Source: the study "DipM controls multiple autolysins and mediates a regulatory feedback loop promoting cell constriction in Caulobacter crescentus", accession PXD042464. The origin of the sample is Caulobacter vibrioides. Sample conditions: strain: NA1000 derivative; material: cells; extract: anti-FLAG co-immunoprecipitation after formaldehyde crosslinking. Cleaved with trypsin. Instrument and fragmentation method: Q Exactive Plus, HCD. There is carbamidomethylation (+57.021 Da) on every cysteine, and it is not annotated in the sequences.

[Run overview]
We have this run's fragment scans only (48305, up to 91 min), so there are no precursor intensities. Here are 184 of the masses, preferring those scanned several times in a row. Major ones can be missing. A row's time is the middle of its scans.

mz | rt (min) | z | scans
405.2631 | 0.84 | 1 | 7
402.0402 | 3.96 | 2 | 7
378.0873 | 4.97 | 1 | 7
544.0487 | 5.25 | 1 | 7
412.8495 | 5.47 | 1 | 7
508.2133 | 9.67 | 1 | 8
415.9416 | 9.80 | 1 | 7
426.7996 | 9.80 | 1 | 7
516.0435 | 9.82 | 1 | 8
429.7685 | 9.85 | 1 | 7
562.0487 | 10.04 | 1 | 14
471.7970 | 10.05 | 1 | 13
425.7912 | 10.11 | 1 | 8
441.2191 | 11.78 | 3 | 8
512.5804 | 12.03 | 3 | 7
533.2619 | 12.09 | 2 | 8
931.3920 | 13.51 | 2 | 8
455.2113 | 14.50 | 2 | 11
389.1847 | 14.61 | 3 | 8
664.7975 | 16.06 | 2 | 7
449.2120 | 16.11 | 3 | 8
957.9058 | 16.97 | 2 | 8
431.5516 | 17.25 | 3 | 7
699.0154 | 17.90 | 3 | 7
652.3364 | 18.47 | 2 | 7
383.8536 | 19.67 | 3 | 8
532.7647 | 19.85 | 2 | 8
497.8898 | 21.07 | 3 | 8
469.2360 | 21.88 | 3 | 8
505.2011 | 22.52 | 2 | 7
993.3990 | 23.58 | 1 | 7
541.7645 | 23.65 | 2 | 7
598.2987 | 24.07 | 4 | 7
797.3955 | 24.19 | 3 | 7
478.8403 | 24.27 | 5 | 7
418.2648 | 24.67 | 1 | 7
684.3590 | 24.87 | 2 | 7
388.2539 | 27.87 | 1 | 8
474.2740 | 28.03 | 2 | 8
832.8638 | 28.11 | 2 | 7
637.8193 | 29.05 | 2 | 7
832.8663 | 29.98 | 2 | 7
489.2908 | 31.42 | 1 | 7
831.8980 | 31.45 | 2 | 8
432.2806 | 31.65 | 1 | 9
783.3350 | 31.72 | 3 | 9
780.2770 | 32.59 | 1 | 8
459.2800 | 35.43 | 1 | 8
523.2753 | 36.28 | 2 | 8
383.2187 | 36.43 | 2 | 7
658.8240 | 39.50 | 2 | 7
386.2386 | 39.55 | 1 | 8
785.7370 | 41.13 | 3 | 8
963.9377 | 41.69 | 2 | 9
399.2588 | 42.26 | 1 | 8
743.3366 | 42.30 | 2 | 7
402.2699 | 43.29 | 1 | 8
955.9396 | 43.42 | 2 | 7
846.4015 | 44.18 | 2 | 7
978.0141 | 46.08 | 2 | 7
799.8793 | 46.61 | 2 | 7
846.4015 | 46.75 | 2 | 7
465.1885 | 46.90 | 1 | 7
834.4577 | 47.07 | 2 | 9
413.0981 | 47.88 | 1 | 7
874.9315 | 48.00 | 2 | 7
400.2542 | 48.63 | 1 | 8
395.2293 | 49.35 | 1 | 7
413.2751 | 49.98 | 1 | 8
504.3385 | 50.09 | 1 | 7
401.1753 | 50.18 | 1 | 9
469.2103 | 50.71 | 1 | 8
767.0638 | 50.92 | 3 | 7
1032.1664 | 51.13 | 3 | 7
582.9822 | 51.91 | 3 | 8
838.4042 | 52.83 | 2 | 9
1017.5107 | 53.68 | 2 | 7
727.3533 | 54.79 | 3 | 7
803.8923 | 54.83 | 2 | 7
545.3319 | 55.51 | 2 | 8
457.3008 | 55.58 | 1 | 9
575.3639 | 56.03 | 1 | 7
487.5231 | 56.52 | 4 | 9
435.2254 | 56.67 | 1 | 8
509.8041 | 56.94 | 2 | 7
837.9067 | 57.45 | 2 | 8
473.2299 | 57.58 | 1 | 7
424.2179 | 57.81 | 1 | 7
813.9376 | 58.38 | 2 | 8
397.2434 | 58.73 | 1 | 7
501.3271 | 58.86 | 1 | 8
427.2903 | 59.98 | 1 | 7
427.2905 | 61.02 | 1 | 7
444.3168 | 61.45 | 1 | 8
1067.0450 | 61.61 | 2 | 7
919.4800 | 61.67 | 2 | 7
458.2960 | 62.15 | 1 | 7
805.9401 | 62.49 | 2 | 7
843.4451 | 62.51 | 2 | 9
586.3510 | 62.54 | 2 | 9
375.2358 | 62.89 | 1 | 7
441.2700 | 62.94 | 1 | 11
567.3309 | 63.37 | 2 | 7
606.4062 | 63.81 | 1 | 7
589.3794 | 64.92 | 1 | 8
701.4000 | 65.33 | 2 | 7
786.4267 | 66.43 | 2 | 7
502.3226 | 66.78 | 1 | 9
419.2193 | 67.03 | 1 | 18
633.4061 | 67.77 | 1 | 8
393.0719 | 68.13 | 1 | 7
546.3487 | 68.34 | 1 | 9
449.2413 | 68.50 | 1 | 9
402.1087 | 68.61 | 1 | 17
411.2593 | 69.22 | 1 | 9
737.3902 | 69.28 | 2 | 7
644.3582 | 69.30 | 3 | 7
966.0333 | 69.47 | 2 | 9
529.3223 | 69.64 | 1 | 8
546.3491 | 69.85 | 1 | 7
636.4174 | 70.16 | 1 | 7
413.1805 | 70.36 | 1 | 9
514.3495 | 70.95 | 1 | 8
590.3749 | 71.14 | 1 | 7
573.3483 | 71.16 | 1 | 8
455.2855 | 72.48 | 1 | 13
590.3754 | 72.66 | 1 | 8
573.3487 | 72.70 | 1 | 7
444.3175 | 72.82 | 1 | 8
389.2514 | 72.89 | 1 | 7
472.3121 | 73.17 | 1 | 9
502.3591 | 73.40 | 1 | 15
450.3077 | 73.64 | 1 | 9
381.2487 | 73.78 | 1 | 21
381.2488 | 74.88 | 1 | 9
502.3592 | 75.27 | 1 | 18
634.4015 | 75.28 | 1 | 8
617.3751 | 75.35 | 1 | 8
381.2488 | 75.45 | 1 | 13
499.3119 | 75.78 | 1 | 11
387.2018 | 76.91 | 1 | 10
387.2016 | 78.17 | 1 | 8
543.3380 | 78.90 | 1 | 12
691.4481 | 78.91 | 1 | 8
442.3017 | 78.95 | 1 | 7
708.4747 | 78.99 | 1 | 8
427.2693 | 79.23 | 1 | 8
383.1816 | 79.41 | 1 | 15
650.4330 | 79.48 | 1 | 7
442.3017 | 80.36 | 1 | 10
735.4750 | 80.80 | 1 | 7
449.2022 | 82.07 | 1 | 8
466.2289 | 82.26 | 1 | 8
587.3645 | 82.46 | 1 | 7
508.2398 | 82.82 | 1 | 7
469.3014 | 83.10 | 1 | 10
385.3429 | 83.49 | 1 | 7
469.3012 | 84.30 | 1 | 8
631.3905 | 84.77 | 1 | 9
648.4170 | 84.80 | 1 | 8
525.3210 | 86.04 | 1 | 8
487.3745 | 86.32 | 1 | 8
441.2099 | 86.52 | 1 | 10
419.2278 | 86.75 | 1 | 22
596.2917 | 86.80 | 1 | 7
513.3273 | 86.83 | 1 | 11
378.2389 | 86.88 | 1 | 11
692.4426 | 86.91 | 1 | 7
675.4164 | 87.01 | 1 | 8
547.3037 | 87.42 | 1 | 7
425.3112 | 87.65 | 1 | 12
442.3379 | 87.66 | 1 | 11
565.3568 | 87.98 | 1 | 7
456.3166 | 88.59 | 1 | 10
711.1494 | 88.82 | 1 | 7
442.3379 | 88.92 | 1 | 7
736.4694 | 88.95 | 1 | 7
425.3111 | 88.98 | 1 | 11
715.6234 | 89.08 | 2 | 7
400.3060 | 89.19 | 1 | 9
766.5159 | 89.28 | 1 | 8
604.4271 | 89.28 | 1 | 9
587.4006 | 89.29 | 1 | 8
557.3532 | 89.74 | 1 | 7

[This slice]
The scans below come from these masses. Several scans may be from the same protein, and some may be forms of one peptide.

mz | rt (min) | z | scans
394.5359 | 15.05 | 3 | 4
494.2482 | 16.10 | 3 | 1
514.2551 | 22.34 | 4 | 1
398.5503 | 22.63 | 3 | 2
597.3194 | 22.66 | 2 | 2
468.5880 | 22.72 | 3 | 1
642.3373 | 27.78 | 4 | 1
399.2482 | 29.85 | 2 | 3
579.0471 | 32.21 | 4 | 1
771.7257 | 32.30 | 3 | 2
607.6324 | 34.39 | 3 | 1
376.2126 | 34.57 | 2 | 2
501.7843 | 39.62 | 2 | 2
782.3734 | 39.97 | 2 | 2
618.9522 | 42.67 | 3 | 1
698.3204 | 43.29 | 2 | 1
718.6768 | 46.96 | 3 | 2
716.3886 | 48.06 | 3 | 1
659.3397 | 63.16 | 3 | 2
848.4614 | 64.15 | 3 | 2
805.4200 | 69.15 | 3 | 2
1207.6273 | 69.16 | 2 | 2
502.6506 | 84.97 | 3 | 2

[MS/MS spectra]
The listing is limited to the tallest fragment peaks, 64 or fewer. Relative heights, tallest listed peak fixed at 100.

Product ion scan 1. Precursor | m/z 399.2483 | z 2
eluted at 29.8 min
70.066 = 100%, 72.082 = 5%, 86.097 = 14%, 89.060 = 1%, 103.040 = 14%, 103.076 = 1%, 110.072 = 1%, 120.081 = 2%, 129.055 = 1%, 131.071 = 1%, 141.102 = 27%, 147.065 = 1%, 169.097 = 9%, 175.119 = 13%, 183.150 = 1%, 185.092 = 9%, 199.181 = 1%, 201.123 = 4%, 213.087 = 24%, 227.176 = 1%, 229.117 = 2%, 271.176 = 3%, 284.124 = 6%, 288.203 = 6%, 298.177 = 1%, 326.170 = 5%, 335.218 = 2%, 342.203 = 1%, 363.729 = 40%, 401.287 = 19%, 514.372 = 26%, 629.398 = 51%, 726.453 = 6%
Sequence: APDIIIR
Confidence in the match: confident, 99%
Other possibilities: none close
Protein: DNA-directed RNA polymerase subunit beta' (rpoC, Q9AAU1)
Labelled peaks:
- imm P, 70.066
- imm L/I, 86.097
- a2, 141.102
- b2, 169.097
- y1, 175.119
- internal-PD-CO, 185.092
- internal-II-CO, 199.181
- internal-DI-CO, 201.123
- internal-PD, 213.087
- internal-II, 227.176
- internal-DI, 229.117
- y2-NH3, 271.176
- b3, 284.124
- y2, 288.203
- internal-PDI, 326.170
- internal-DII, 342.203
- y6 2+, 363.729
- y3, 401.287
- y4, 514.372
- y5, 629.398
- y6, 726.453

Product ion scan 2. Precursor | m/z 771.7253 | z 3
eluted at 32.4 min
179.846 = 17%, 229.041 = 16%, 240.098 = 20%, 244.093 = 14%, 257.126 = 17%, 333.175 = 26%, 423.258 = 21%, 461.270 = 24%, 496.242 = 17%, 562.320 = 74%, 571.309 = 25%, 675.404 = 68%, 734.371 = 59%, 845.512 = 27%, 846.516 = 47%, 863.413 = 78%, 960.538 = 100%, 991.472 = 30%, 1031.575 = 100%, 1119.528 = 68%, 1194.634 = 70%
Sequence: KLAEEYEQQYADGLITKGEK
Confidence in the match: confident, 99%
Other possibilities: none close
Protein: DNA-directed RNA polymerase subunit beta' (rpoC, Q9AAU1)
Labelled peaks:
- internal-ADG, 244.093
- internal-QQ, 257.126
- y3, 333.175
- y8 2+, 423.258
- y4, 461.270
- b8 2+, 496.242
- y5, 562.320
- b5, 571.309
- y6, 675.404
- b6, 734.371
- y8, 845.512
- b7, 863.413
- y9, 960.538
- b8, 991.472
- y10, 1031.575
- b9, 1119.528
- y11, 1194.634

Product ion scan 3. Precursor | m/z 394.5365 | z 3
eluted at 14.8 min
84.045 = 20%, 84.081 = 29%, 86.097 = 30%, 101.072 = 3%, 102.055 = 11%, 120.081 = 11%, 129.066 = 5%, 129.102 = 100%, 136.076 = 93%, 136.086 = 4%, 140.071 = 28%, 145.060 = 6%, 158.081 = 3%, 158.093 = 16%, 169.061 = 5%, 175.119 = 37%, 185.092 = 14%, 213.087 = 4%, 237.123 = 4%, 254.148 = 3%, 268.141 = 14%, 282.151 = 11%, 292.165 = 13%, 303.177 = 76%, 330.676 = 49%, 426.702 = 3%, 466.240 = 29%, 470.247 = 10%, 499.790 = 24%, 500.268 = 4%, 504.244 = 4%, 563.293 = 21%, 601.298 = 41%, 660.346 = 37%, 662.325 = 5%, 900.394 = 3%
Sequence: ETYKPPYGAR
Confidence in the match: confident, 99%
Other possibilities: none close
Protein: DNA-directed RNA polymerase subunit beta' (rpoC, Q9AAU1)
Labelled peaks:
- imm E-H2O, 84.045
- imm K-NH3, 84.081
- internal-GA-CO, 101.072
- a1, 102.055
- internal-GA, 129.066
- imm Y, 136.076
- y1-NH3, 158.093
- y1, 175.119
- b2-H2O, 213.087
- y5 2+, 282.151
- internal-YK, 292.165
- y3, 303.177
- y6 2+, 330.676
- y4, 466.240
- b9 2+, 504.244
- y5, 563.293
- b5-H2O, 601.298
- y6, 660.346

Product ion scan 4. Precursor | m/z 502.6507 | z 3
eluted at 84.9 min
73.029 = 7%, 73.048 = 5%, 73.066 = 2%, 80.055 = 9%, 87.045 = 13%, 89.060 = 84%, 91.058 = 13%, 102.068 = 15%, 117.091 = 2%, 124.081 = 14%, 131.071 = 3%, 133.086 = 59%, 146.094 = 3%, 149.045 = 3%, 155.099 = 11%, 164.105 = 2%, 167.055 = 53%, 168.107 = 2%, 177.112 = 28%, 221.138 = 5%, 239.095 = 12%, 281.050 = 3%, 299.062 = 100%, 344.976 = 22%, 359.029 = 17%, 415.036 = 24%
Sequence: no reliable match

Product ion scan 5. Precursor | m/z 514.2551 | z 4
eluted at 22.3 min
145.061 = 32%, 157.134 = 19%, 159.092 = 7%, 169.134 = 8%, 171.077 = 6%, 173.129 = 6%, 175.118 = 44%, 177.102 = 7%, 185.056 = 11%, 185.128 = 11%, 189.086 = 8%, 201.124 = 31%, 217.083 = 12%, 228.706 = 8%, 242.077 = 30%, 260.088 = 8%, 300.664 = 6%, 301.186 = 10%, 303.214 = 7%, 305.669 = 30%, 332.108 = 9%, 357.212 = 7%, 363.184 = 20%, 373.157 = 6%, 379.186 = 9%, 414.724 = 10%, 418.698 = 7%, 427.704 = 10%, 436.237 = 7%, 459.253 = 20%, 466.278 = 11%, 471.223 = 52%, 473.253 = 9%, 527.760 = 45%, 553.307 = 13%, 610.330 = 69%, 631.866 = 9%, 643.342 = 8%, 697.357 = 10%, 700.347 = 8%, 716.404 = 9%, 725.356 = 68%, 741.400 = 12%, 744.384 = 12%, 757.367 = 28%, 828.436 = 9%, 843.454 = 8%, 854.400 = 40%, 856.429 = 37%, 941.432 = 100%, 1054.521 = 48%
Sequence: GSDLRPAM(ox)GVLSEDGSYKR
Confidence in the match: confident, 99%
Other possibilities: none close
Protein: DNA-directed RNA polymerase subunit beta' (rpoC, Q9AAU1)
Labelled peaks:
- b2, 145.061
- internal-LS-CO, 173.129
- y1, 175.118
- internal-SE-CO, 189.086
- internal-LS, 201.124
- internal-SE, 217.083
- b3-H2O, 242.077
- b3, 260.088
- y2, 303.214
- y5 2+, 305.669
- internal-SED, 332.108
- internal-GVLS, 357.212
- y6 2+, 363.184
- internal-PAM(ox)G, 373.157
- y7-H2O 2+, 418.698
- y7 2+, 427.704
- y3, 466.278
- y8 2+, 471.223
- y9 2+, 527.760
- y4, 553.307
- y5, 610.330
- b7, 697.357
- y6, 725.356
- y7, 854.400
- y8, 941.432
- y9, 1054.521

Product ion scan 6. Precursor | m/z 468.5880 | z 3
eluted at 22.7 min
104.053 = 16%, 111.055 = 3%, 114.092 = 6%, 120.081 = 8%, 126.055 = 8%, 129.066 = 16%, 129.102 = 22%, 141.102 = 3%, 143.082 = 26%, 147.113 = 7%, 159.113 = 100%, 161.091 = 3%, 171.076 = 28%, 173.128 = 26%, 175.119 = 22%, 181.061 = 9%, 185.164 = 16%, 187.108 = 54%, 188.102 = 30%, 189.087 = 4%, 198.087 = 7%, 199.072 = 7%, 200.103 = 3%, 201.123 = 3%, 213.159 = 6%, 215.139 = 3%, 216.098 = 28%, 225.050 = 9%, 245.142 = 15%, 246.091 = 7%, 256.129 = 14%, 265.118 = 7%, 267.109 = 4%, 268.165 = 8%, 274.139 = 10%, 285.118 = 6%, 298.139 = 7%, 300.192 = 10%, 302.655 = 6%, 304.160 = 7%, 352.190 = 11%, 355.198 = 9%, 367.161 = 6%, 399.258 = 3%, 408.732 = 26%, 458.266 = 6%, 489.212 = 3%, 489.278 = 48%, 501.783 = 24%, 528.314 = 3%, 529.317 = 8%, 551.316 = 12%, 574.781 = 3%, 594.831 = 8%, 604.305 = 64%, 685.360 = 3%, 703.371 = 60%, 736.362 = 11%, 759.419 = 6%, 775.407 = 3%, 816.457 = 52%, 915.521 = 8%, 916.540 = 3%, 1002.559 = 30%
Sequence: NTSVSVLVDGKER
Confidence in the match: confident, 99%
Other possibilities: none close
Protein: DNA-directed RNA polymerase subunit beta' (rpoC, Q9AAU1)
Labelled peaks:
- internal-SV-CO, 159.113
- internal-TS-CO, 161.091
- internal-TS-H2O, 171.076
- y1, 175.119
- internal-VL-CO, 185.164
- internal-SV, 187.108
- a2, 188.102
- internal-TS, 189.087
- b2-H2O, 198.087
- b2-NH3, 199.072
- internal-VL, 213.159
- b2, 216.098
- y4 2+, 245.142
- internal-SVS-H2O, 256.129
- internal-SVS, 274.139
- b3-H2O, 285.118
- internal-SVL, 300.192
- y5 2+, 302.655
- y2, 304.160
- y6 2+, 352.190
- internal-VSVL, 399.258
- y7 2+, 408.732
- y8 2+, 458.266
- y4, 489.278
- y9 2+, 501.783
- y10 2+, 551.316
- y11 2+, 594.831
- y5, 604.305
- y6-H2O, 685.360
- y6, 703.371
- y7, 816.457
- y8, 915.521
- y9, 1002.559

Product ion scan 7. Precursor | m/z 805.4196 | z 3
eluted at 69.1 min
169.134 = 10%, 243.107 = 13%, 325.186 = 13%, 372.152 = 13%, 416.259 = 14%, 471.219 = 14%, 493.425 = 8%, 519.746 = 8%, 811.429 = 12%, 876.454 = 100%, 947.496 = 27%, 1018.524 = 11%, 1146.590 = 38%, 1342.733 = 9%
Sequence: NQEVLNIFNPVQAAPTFDQIR
Confidence in the match: confident, 99%
Other possibilities: none close
Protein: DNA-directed RNA polymerase subunit beta' (rpoC, Q9AAU1)
Labelled peaks:
- b2, 243.107
- internal-PVQ, 325.186
- b3, 372.152
- y3, 416.259
- b4, 471.219
- b7, 811.429
- y7, 876.454
- y8, 947.496
- y9, 1018.524
- y10, 1146.590
- y12, 1342.733

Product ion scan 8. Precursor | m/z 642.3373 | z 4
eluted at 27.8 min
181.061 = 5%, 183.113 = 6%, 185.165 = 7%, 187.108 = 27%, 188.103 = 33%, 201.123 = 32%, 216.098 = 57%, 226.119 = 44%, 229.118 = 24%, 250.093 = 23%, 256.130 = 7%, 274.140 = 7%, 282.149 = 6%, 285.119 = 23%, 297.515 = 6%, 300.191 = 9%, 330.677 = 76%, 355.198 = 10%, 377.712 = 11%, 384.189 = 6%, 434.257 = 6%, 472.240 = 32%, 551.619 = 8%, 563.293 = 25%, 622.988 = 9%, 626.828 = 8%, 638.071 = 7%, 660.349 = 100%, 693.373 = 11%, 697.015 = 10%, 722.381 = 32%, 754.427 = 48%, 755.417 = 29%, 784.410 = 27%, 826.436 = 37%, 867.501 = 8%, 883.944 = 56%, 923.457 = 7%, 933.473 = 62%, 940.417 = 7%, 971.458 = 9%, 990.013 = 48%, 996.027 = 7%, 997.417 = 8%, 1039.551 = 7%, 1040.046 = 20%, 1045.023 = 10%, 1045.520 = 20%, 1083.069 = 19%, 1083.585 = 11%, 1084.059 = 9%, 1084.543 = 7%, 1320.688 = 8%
Compared with scan 6, the neutral mass is about 1162.58 Da heavier. Shared peaks include scan 6's b2. Moved by the same mass, divided by the ion's charge: that scan's y4 2+ to 826.436 (y14 2+ here), y5 2+ to 883.944 (y15 2+ here), y6 2+ to 933.473 (y16 2+ here), y7 2+ to 990.013 (y17 2+ here), y8 2+ to 1039.551 (y18 2+ here).
Sequence: NTSVSVLVDGKERETYKPPYGAR
Confidence in the match: confident, 99%
Other possibilities: none close
Protein: DNA-directed RNA polymerase subunit beta' (rpoC, Q9AAU1)
Labelled peaks:
- internal-SV, 187.108
- a2, 188.103
- b2, 216.098
- internal-SVS-H2O, 256.130
- internal-SVS, 274.140
- y5 2+, 282.149
- b3-H2O, 285.119
- internal-SVL, 300.191
- y6 2+, 330.677
- b4-H2O, 384.189
- y5, 563.293
- parent-NH3 4+, 638.071
- y6, 660.349
- b13 2+, 693.373
- y19 3+, 722.381
- y20 3+, 755.417
- y21 3+, 784.410
- y14 2+, 826.436
- y15 2+, 883.944
- y16 2+, 933.473
- y17 2+, 990.013
- y18 2+, 1039.551
- y19 2+, 1083.069
- b11-NH3, 1083.585
- y11-NH3, 1320.688

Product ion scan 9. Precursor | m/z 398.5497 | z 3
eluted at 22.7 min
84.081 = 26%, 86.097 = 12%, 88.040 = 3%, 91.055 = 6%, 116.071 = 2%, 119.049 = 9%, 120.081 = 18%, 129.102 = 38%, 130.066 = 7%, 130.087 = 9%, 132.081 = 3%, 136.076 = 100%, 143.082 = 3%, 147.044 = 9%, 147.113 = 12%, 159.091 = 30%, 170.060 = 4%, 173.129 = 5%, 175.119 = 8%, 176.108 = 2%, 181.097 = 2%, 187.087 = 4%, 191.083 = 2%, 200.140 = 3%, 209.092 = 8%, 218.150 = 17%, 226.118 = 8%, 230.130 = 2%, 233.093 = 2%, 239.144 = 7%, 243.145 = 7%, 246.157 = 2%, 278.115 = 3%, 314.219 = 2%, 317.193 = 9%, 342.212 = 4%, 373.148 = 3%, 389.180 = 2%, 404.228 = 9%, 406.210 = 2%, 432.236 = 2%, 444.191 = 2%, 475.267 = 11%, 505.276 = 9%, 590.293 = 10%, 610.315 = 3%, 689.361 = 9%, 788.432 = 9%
Sequence: YNKVVDAWAK
Confidence in the match: confident, 99%
Other possibilities: none close
Protein: DNA-directed RNA polymerase subunit beta' (rpoC, Q9AAU1)
Labelled peaks:
- imm K-NH3, 84.081
- imm D, 88.040
- y1-H2O, 129.102
- y1-NH3, 130.087
- imm Y, 136.076
- y1, 147.113
- imm W, 159.091
- y2-H2O, 200.140
- y2, 218.150
- internal-NK, 243.145
- b2, 278.115
- internal-NKV, 342.212
- internal-DAW, 373.148
- b3-NH3, 389.180
- y3, 404.228
- b3, 406.210
- internal-DAWA, 444.191
- y4, 475.267
- b4, 505.276
- y5, 590.293
- y6, 689.361
- y7, 788.432

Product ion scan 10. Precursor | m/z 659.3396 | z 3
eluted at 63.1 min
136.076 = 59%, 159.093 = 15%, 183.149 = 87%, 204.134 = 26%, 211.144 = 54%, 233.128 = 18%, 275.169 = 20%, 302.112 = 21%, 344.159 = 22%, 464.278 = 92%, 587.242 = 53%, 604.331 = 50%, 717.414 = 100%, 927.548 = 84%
Sequence: LGDWDPYTTPIITEVAGK
Confidence in the match: probable, 90%
Other possibilities: none close
Protein: DNA-directed RNA polymerase subunit beta' (rpoC, Q9AAU1)
Labelled peaks:
- imm Y, 136.076
- imm W, 159.093
- internal-PI-CO, 183.149
- y2, 204.134
- internal-PI, 211.144
- y3, 275.169
- internal-DW, 302.112
- y9 2+, 464.278
- b5, 587.242
- y6, 604.331
- y7, 717.414
- y9, 927.548

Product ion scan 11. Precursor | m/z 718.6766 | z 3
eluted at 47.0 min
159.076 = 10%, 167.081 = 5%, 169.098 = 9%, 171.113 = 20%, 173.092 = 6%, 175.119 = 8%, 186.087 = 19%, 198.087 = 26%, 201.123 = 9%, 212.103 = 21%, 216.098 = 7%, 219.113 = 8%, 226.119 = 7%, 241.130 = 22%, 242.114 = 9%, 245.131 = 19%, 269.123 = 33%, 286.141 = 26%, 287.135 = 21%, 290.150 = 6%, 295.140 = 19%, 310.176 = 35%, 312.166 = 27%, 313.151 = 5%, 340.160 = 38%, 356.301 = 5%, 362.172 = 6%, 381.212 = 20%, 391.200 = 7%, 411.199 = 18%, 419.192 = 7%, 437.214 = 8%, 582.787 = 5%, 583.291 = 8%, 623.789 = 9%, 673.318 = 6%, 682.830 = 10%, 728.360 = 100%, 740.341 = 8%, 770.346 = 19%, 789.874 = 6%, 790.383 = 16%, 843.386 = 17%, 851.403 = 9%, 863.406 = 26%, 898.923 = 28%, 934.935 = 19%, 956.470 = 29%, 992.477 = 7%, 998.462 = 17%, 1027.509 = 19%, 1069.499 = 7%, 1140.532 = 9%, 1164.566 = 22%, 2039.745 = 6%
Sequence: AGGTAAFVDAEHALDPSYAYK
Confidence in the match: confident, 99%
Other possibilities: none close
Protein: Protein RecA (recA, B8H3I7)
Labelled peaks:
- internal-GT, 159.076
- internal-TA, 173.092
- b3, 186.087
- internal-GGT-H2O, 198.087
- internal-GGT, 216.098
- internal-AF, 219.113
- b4-H2O, 269.123
- internal-VDA, 286.141
- b4, 287.135
- internal-AAF, 290.150
- y2, 310.176
- b5-H2O, 340.160
- internal-FVD, 362.172
- y3, 381.212
- internal-TAAF, 391.200
- b6-H2O, 411.199
- internal-PSYA, 419.192
- internal-HALD, 437.214
- y10 2+, 582.787
- y12 2+, 682.830
- y6, 728.360
- y13 2+, 740.341
- y14 2+, 789.874
- y7, 843.386
- y15 2+, 863.406
- y16 2+, 898.923
- y8, 956.470
- y9, 1027.509
- y10, 1164.566

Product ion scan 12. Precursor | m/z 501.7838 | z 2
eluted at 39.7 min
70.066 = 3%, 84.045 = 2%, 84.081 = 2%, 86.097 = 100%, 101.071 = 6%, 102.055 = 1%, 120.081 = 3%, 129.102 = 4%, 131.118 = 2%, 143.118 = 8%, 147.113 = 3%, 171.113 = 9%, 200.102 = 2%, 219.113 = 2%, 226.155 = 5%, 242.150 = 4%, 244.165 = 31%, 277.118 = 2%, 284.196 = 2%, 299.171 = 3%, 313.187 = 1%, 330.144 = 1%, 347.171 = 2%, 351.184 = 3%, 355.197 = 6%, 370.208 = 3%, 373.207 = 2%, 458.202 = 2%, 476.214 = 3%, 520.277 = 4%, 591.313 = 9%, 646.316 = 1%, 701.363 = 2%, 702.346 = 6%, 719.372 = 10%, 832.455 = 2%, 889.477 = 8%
Sequence: LGIQAFEPK
Confidence in the match: confident, 99%
Other possibilities: none close
Protein: DNA-directed RNA polymerase subunit beta' (rpoC, Q9AAU1)
Labelled peaks:
- imm P, 70.066
- imm E-H2O, 84.045
- imm K-NH3, 84.081
- imm L/I, 86.097
- imm Q, 101.071
- imm E, 102.055
- imm F, 120.081
- y1-H2O, 129.102
- a2, 143.118
- y1, 147.113
- b2, 171.113
- internal-QA, 200.102
- internal-AF, 219.113
- y2-H2O, 226.155
- internal-IQ, 242.150
- y2, 244.165
- internal-FE, 277.118
- b3, 284.196
- internal-GIQ, 299.171
- internal-IQA, 313.187
- internal-QAF, 347.171
- y6-H2O 2+, 351.184
- y3-H2O, 355.197
- internal-GIQA, 370.208
- y3, 373.207
- internal-QAFE, 476.214
- y4, 520.277
- y5, 591.313
- y6-H2O, 701.363
- y6-NH3, 702.346
- y6, 719.372
- y7, 832.455
- y8, 889.477

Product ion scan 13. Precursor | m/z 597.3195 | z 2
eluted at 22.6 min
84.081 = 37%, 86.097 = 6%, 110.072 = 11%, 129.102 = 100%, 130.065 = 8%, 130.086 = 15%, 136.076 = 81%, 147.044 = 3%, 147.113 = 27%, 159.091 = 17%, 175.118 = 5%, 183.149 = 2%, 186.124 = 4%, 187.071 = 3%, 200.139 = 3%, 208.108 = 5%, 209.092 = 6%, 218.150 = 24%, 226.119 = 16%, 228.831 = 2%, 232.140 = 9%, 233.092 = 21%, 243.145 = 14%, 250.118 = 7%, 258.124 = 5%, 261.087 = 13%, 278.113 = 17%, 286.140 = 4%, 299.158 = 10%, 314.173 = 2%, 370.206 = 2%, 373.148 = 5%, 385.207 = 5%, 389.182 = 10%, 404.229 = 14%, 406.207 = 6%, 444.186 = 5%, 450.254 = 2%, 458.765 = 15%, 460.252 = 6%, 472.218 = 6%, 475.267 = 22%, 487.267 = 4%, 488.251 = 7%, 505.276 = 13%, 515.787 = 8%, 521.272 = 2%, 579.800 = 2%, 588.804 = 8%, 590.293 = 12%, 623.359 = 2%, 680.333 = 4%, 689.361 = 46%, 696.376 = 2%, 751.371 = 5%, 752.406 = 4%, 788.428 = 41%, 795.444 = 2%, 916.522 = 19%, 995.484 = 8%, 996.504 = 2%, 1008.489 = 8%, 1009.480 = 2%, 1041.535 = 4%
Same neutral mass as scan 9, at another charge and at about the same time. Shared peaks include scan 9's b4, y1, y2, y3, y4, y5, y6 and y7.
Sequence: YNKVVDAWAK
Confidence in the match: confident, 99%
Other possibilities: none close
Protein: DNA-directed RNA polymerase subunit beta' (rpoC, Q9AAU1)
Labelled peaks:
- imm K-NH3, 84.081
- y1-H2O, 129.102
- y1-NH3, 130.086
- imm Y, 136.076
- y1, 147.113
- imm W, 159.091
- internal-DA, 187.071
- y2-H2O, 200.139
- y2, 218.150
- internal-NK, 243.145
- a2, 250.118
- internal-AW, 258.124
- b2-NH3, 261.087
- b2, 278.113
- internal-VDA, 286.140
- internal-VVD, 314.173
- internal-DAW, 373.148
- internal-VVDA, 385.207
- b3-NH3, 389.182
- y3, 404.229
- b3, 406.207
- internal-DAWA, 444.186
- y8-NH3 2+, 450.254
- y8 2+, 458.765
- internal-VDAW, 472.218
- y4, 475.267
- b4-H2O, 487.267
- b4-NH3, 488.251
- b4, 505.276
- y9 2+, 515.787
- parent-NH3 2+, 588.804
- y5, 590.293
- y6, 689.361
- y7, 788.428
- y8, 916.522

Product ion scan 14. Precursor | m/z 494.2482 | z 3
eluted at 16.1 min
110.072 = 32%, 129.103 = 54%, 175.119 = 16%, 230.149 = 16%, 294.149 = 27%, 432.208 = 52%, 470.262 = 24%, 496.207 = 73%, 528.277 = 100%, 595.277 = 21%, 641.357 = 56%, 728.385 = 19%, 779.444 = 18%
Sequence: LREELSGTVSDM(ox)K
Confidence in the match: confident, 99%
Other possibilities: none close
Protein: DNA-directed RNA polymerase subunit beta' (rpoC, Q9AAU1)
Labelled peaks:
- y1-H2O, 129.103
- y2-CH4SO, 230.149
- y2, 294.149
- y4-CH4SO, 432.208
- y4, 496.207
- b4, 528.277
- y5, 595.277
- b5, 641.357
- b6, 728.385

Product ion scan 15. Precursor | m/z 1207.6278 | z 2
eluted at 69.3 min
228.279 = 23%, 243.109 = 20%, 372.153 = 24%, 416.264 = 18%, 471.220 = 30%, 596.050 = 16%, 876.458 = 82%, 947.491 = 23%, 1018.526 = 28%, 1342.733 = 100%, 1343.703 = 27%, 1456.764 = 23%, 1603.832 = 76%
The same neutral mass as scan 7, in a different charge state and at about the same time. Shared peaks include scan 7's b2, b3, b4, y3, y7, y8, y9 and y12.
Sequence: NQEVLNIFNPVQAAPTFDQIR
Confidence in the match: confident, 99%
Other possibilities: none close
Protein: DNA-directed RNA polymerase subunit beta' (rpoC, Q9AAU1)
Labelled peaks:
- b2, 243.109
- b3, 372.153
- y3, 416.264
- b4, 471.220
- y7, 876.458
- y8, 947.491
- y9, 1018.526
- y12, 1342.733
- y13, 1456.764
- y14, 1603.832

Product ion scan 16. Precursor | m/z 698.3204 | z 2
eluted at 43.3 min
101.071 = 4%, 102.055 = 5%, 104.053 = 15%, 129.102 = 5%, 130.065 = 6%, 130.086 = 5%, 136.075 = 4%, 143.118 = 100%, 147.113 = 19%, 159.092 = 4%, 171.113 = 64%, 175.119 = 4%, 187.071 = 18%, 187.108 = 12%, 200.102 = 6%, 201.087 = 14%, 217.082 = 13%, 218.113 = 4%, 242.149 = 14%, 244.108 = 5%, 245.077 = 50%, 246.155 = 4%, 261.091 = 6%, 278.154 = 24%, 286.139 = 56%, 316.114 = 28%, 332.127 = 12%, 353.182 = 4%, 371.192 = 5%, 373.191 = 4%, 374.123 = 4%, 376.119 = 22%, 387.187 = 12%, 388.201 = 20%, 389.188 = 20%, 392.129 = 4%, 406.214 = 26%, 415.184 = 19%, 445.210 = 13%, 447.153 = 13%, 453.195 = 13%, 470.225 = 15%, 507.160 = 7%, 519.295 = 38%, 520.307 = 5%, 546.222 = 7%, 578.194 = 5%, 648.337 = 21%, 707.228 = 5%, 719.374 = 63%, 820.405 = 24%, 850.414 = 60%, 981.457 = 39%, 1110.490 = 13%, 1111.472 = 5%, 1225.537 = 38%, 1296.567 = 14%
Sequence: VADEMMAELQMK
Confidence in the match: confident, 99%
Other possibilities: none close
Protein: DNA-directed RNA polymerase subunit beta' (rpoC, Q9AAU1)
Labelled peaks:
- imm Q, 101.071
- imm E, 102.055
- imm M, 104.053
- y1-H2O, 129.102
- y1-NH3, 130.086
- a2, 143.118
- y1, 147.113
- b2, 171.113
- internal-AD, 187.071
- internal-AE, 201.087
- internal-DE-CO, 217.082
- internal-LQ, 242.149
- internal-DE, 245.077
- internal-EM, 261.091
- y2, 278.154
- b3, 286.139
- internal-ADE, 316.114
- internal-MAE, 332.127
- internal-ELQ-H2O, 353.182
- internal-ELQ, 371.192
- internal-LQM, 373.191
- internal-EMM-H2O, 374.123
- internal-DEM, 376.119
- a4, 387.187
- y3-H2O, 388.201
- y3-NH3, 389.188
- internal-EMM, 392.129
- y3, 406.214
- b4, 415.184
- internal-MAEL, 445.210
- internal-ADEM, 447.153
- internal-DEMM, 507.160
- y4, 519.295
- b5, 546.222
- y5, 648.337
- y6, 719.374
- y7, 850.414
- y8, 981.457
- y9, 1110.490
- y11, 1296.567

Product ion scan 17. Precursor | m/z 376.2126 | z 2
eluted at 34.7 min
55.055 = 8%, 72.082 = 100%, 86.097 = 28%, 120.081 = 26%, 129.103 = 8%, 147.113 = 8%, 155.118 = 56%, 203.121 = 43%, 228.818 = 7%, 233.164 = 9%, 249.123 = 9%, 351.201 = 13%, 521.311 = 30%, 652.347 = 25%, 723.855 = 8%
Sequence: VMGLGFK
Confidence in the match: confident, 99%
Other possibilities: none close
Protein: DNA-directed RNA polymerase subunit beta' (rpoC, Q9AAU1)
Labelled peaks:
- imm V, 72.082
- imm L/I, 86.097
- imm F, 120.081
- y1-H2O, 129.103
- y1, 147.113
- a2, 203.121
- y3, 351.201
- y5, 521.311
- y6, 652.347

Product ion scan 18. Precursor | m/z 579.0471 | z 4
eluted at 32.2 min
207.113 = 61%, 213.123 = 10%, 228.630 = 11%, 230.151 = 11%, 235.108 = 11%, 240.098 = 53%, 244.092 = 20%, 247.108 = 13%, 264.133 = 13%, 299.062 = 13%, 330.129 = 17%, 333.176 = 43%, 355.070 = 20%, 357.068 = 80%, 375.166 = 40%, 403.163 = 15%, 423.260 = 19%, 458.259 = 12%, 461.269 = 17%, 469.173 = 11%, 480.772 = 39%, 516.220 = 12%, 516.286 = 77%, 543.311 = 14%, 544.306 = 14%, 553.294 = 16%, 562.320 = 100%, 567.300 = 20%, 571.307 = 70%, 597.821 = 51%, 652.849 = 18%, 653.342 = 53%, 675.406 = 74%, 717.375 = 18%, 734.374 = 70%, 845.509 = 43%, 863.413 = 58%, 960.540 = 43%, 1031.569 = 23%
Same neutral mass as scan 2, at another charge and at about the same time. Recurring here: scan 2's y3, y4, y5, y6, y8, y8 2+, y9 and y10.
Sequence: KLAEEYEQQYADGLITKGEK
Confidence in the match: confident, 99%
Other possibilities: none close
Protein: DNA-directed RNA polymerase subunit beta' (rpoC, Q9AAU1)
Labelled peaks:
- internal-YA-CO, 207.113
- b4-NH3 2+, 213.123
- internal-TK, 230.151
- internal-YA, 235.108
- internal-ADG, 244.092
- internal-AEE, 330.129
- y3, 333.176
- y8 2+, 423.260
- y4, 461.269
- y9 2+, 480.772
- y10 2+, 516.286
- a5, 543.311
- y5-H2O, 544.306
- b5-H2O, 553.294
- y5, 562.320
- b5, 571.307
- y11 2+, 597.821
- y12-H2O 2+, 652.849
- y12-NH3 2+, 653.342
- y6, 675.406
- y13-NH3 2+, 717.375
- b6, 734.374
- y8, 845.509
- b7, 863.413
- y9, 960.540
- y10, 1031.569

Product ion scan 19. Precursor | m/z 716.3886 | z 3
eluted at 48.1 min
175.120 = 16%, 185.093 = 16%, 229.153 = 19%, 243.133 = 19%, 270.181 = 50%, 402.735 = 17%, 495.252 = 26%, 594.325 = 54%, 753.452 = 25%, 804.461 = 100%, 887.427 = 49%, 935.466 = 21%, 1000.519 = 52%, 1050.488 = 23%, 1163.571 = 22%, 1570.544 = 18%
Sequence: GLM(ox)AKPSGEIIETPIVSNFK
Confidence in the match: probable, 90%
Other possibilities: none close
Protein: DNA-directed RNA polymerase subunit beta' (rpoC, Q9AAU1)
Labelled peaks:
- internal-PS, 185.093
- internal-EI, 243.133
- y7 2+, 402.735
- y4, 495.252
- y5, 594.325
- y7, 804.461
- b9, 887.427
- b10, 1000.519
Further peaks fit a co-eluting peptide: LGVLDSEVISMNR (2+), giving y1 175.120, b3 270.181, y8 935.466, y9 1050.488, y10 1163.571

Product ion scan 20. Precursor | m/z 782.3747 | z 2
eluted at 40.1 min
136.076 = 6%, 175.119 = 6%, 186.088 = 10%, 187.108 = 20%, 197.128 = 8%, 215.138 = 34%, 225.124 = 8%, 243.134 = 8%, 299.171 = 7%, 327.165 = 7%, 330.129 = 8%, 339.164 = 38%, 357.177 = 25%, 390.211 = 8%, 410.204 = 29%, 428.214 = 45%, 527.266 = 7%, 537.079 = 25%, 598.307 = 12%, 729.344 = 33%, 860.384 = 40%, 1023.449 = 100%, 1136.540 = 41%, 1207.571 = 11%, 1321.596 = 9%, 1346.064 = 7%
Sequence: EINAIYMMAHSGAR
Confidence in the match: confident, 99%
Other possibilities: none close
Protein: DNA-directed RNA polymerase subunit beta' (rpoC, Q9AAU1)
Labelled peaks:
- imm Y, 136.076
- y1, 175.119
- internal-NA, 186.088
- a2, 215.138
- b2-H2O, 225.124
- b2, 243.134
- internal-INA, 299.171
- b3-H2O, 339.164
- b3, 357.177
- y4, 390.211
- b4-H2O, 410.204
- b4, 428.214
- y5, 527.266
- y6, 598.307
- y7, 729.344
- y8, 860.384
- y9, 1023.449
- y10, 1136.540
- y11, 1207.571
- y12, 1321.596

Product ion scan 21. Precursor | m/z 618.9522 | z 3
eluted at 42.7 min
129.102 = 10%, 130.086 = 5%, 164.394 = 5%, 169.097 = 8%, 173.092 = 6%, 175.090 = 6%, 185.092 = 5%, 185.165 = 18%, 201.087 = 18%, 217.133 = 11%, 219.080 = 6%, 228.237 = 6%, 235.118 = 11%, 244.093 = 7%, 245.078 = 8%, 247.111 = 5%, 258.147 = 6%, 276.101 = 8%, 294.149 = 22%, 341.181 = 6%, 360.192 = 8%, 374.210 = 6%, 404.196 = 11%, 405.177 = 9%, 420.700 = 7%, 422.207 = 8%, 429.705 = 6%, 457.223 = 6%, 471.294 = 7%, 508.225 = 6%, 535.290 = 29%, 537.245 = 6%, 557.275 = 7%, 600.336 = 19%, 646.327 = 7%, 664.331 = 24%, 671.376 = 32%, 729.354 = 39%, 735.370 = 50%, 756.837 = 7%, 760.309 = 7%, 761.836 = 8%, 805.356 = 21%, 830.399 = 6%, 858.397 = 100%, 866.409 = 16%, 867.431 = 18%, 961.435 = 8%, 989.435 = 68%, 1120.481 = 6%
Sequence: ATDRVADEMMAELQM(ox)K
Confidence in the match: confident, 99%
Other possibilities: none close
Protein: DNA-directed RNA polymerase subunit beta' (rpoC, Q9AAU1)
Labelled peaks:
- y1-H2O, 129.102
- y1-NH3, 130.086
- b2, 173.092
- internal-AE, 201.087
- internal-DE, 245.078
- internal-QM(ox), 276.101
- y2, 294.149
- y3-H2O, 404.196
- y3-NH3, 405.177
- b8-H2O 2+, 420.700
- y3, 422.207
- b8 2+, 429.705
- y4-CH4SO, 471.294
- y4, 535.290
- y5-CH4SO, 600.336
- y5-H2O, 646.327
- y5, 664.331
- y6-CH4SO, 671.376
- b7, 729.354
- y6, 735.370
- a8, 830.399
- b8, 858.397
- y7, 866.409
- a9, 961.435
- b9, 989.435
- b10, 1120.481

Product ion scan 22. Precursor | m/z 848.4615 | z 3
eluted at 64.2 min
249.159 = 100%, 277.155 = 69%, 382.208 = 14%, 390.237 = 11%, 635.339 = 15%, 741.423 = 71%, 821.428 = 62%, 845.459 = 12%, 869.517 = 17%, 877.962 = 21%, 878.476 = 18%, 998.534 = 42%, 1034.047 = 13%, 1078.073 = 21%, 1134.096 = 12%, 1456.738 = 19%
Sequence: YLLSAGAILSVADGDEVKPGEVIAR
Confidence in the match: probable, 90%
Other possibilities: none close
Protein: DNA-directed RNA polymerase subunit beta' (rpoC, Q9AAU1)
Labelled peaks:
- a2, 249.159
- b2, 277.155
- b3, 390.237
- y12 2+, 635.339
- y7, 741.423
- y16 2+, 821.428
- y8, 869.517
- y17 2+, 877.962
- y20 2+, 998.534
- y21 2+, 1034.047
- y23 2+, 1134.096

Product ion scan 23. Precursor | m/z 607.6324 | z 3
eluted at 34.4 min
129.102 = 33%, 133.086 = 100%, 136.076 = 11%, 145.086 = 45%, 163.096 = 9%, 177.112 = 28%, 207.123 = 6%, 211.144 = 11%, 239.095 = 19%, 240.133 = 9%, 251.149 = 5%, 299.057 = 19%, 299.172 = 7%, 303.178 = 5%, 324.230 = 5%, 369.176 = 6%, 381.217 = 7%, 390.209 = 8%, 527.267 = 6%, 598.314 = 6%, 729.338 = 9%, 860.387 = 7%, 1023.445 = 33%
Relative to scan 20, the neutral mass is about 257.14 Da heavier. Recurring here: that scan's y4, y5, y6, y7, y8 and y9.
Sequence: EKEINAIYMMAHSGAR
Confidence in the match: probable, 90%
Other possibilities: none close
Protein: DNA-directed RNA polymerase subunit beta' (rpoC, Q9AAU1)
Labelled peaks:
- imm Y, 136.076
- b2-H2O, 240.133
- internal-INA, 299.172
- y3, 303.178
- b3-H2O, 369.176
- y4, 390.209
- y5, 527.267
- y6, 598.314
- y7, 729.338
- y8, 860.387
- y9, 1023.445

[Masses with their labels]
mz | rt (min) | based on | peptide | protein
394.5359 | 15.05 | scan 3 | ETYKPPYGAR | rpoC
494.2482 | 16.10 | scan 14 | LREELSGTVSDM(ox)K | rpoC
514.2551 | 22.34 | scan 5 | GSDLRPAM(ox)GVLSEDGSYKR | rpoC
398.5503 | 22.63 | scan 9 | YNKVVDAWAK | rpoC
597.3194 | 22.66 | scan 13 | YNKVVDAWAK | rpoC
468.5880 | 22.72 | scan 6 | NTSVSVLVDGKER | rpoC
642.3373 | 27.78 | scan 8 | NTSVSVLVDGKERETYKPPYGAR | rpoC
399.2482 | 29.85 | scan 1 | APDIIIR | rpoC
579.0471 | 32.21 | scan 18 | KLAEEYEQQYADGLITKGEK | rpoC
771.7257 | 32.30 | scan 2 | KLAEEYEQQYADGLITKGEK | rpoC
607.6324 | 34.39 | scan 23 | EKEINAIYMMAHSGAR | rpoC
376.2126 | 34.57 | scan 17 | VMGLGFK | rpoC
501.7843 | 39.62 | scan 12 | LGIQAFEPK | rpoC
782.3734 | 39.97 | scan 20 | EINAIYMMAHSGAR | rpoC
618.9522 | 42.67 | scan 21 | ATDRVADEMMAELQM(ox)K | rpoC
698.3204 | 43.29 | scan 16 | VADEMMAELQMK | rpoC
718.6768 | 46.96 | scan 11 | AGGTAAFVDAEHALDPSYAYK | recA
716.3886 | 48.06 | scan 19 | GLM(ox)AKPSGEIIETPIVSNFK | rpoC
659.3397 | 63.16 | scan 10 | LGDWDPYTTPIITEVAGK | rpoC
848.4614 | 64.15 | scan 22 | YLLSAGAILSVADGDEVKPGEVIAR | rpoC
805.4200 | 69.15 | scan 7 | NQEVLNIFNPVQAAPTFDQIR | rpoC
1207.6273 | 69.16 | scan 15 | NQEVLNIFNPVQAAPTFDQIR | rpoC
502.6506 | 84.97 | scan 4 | unlabelled | -

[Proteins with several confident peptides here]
- Scans 1, 2, 3, 5, 6, 7, 8, 9, 10, 12, 13, 14, 15, 16, 17, 18, 19, 20, 21, 22 and 23: 18 peptides of DNA-directed RNA polymerase subunit beta' (rpoC, Q9AAU1). These scans cover residues 2-22, 203-215, 289-295, 434-442, 624-630, 659-704, 712-727, 741-760, 973-995, 1010-1027, 1063-1081 and 1090-1114 of its 1396 residues.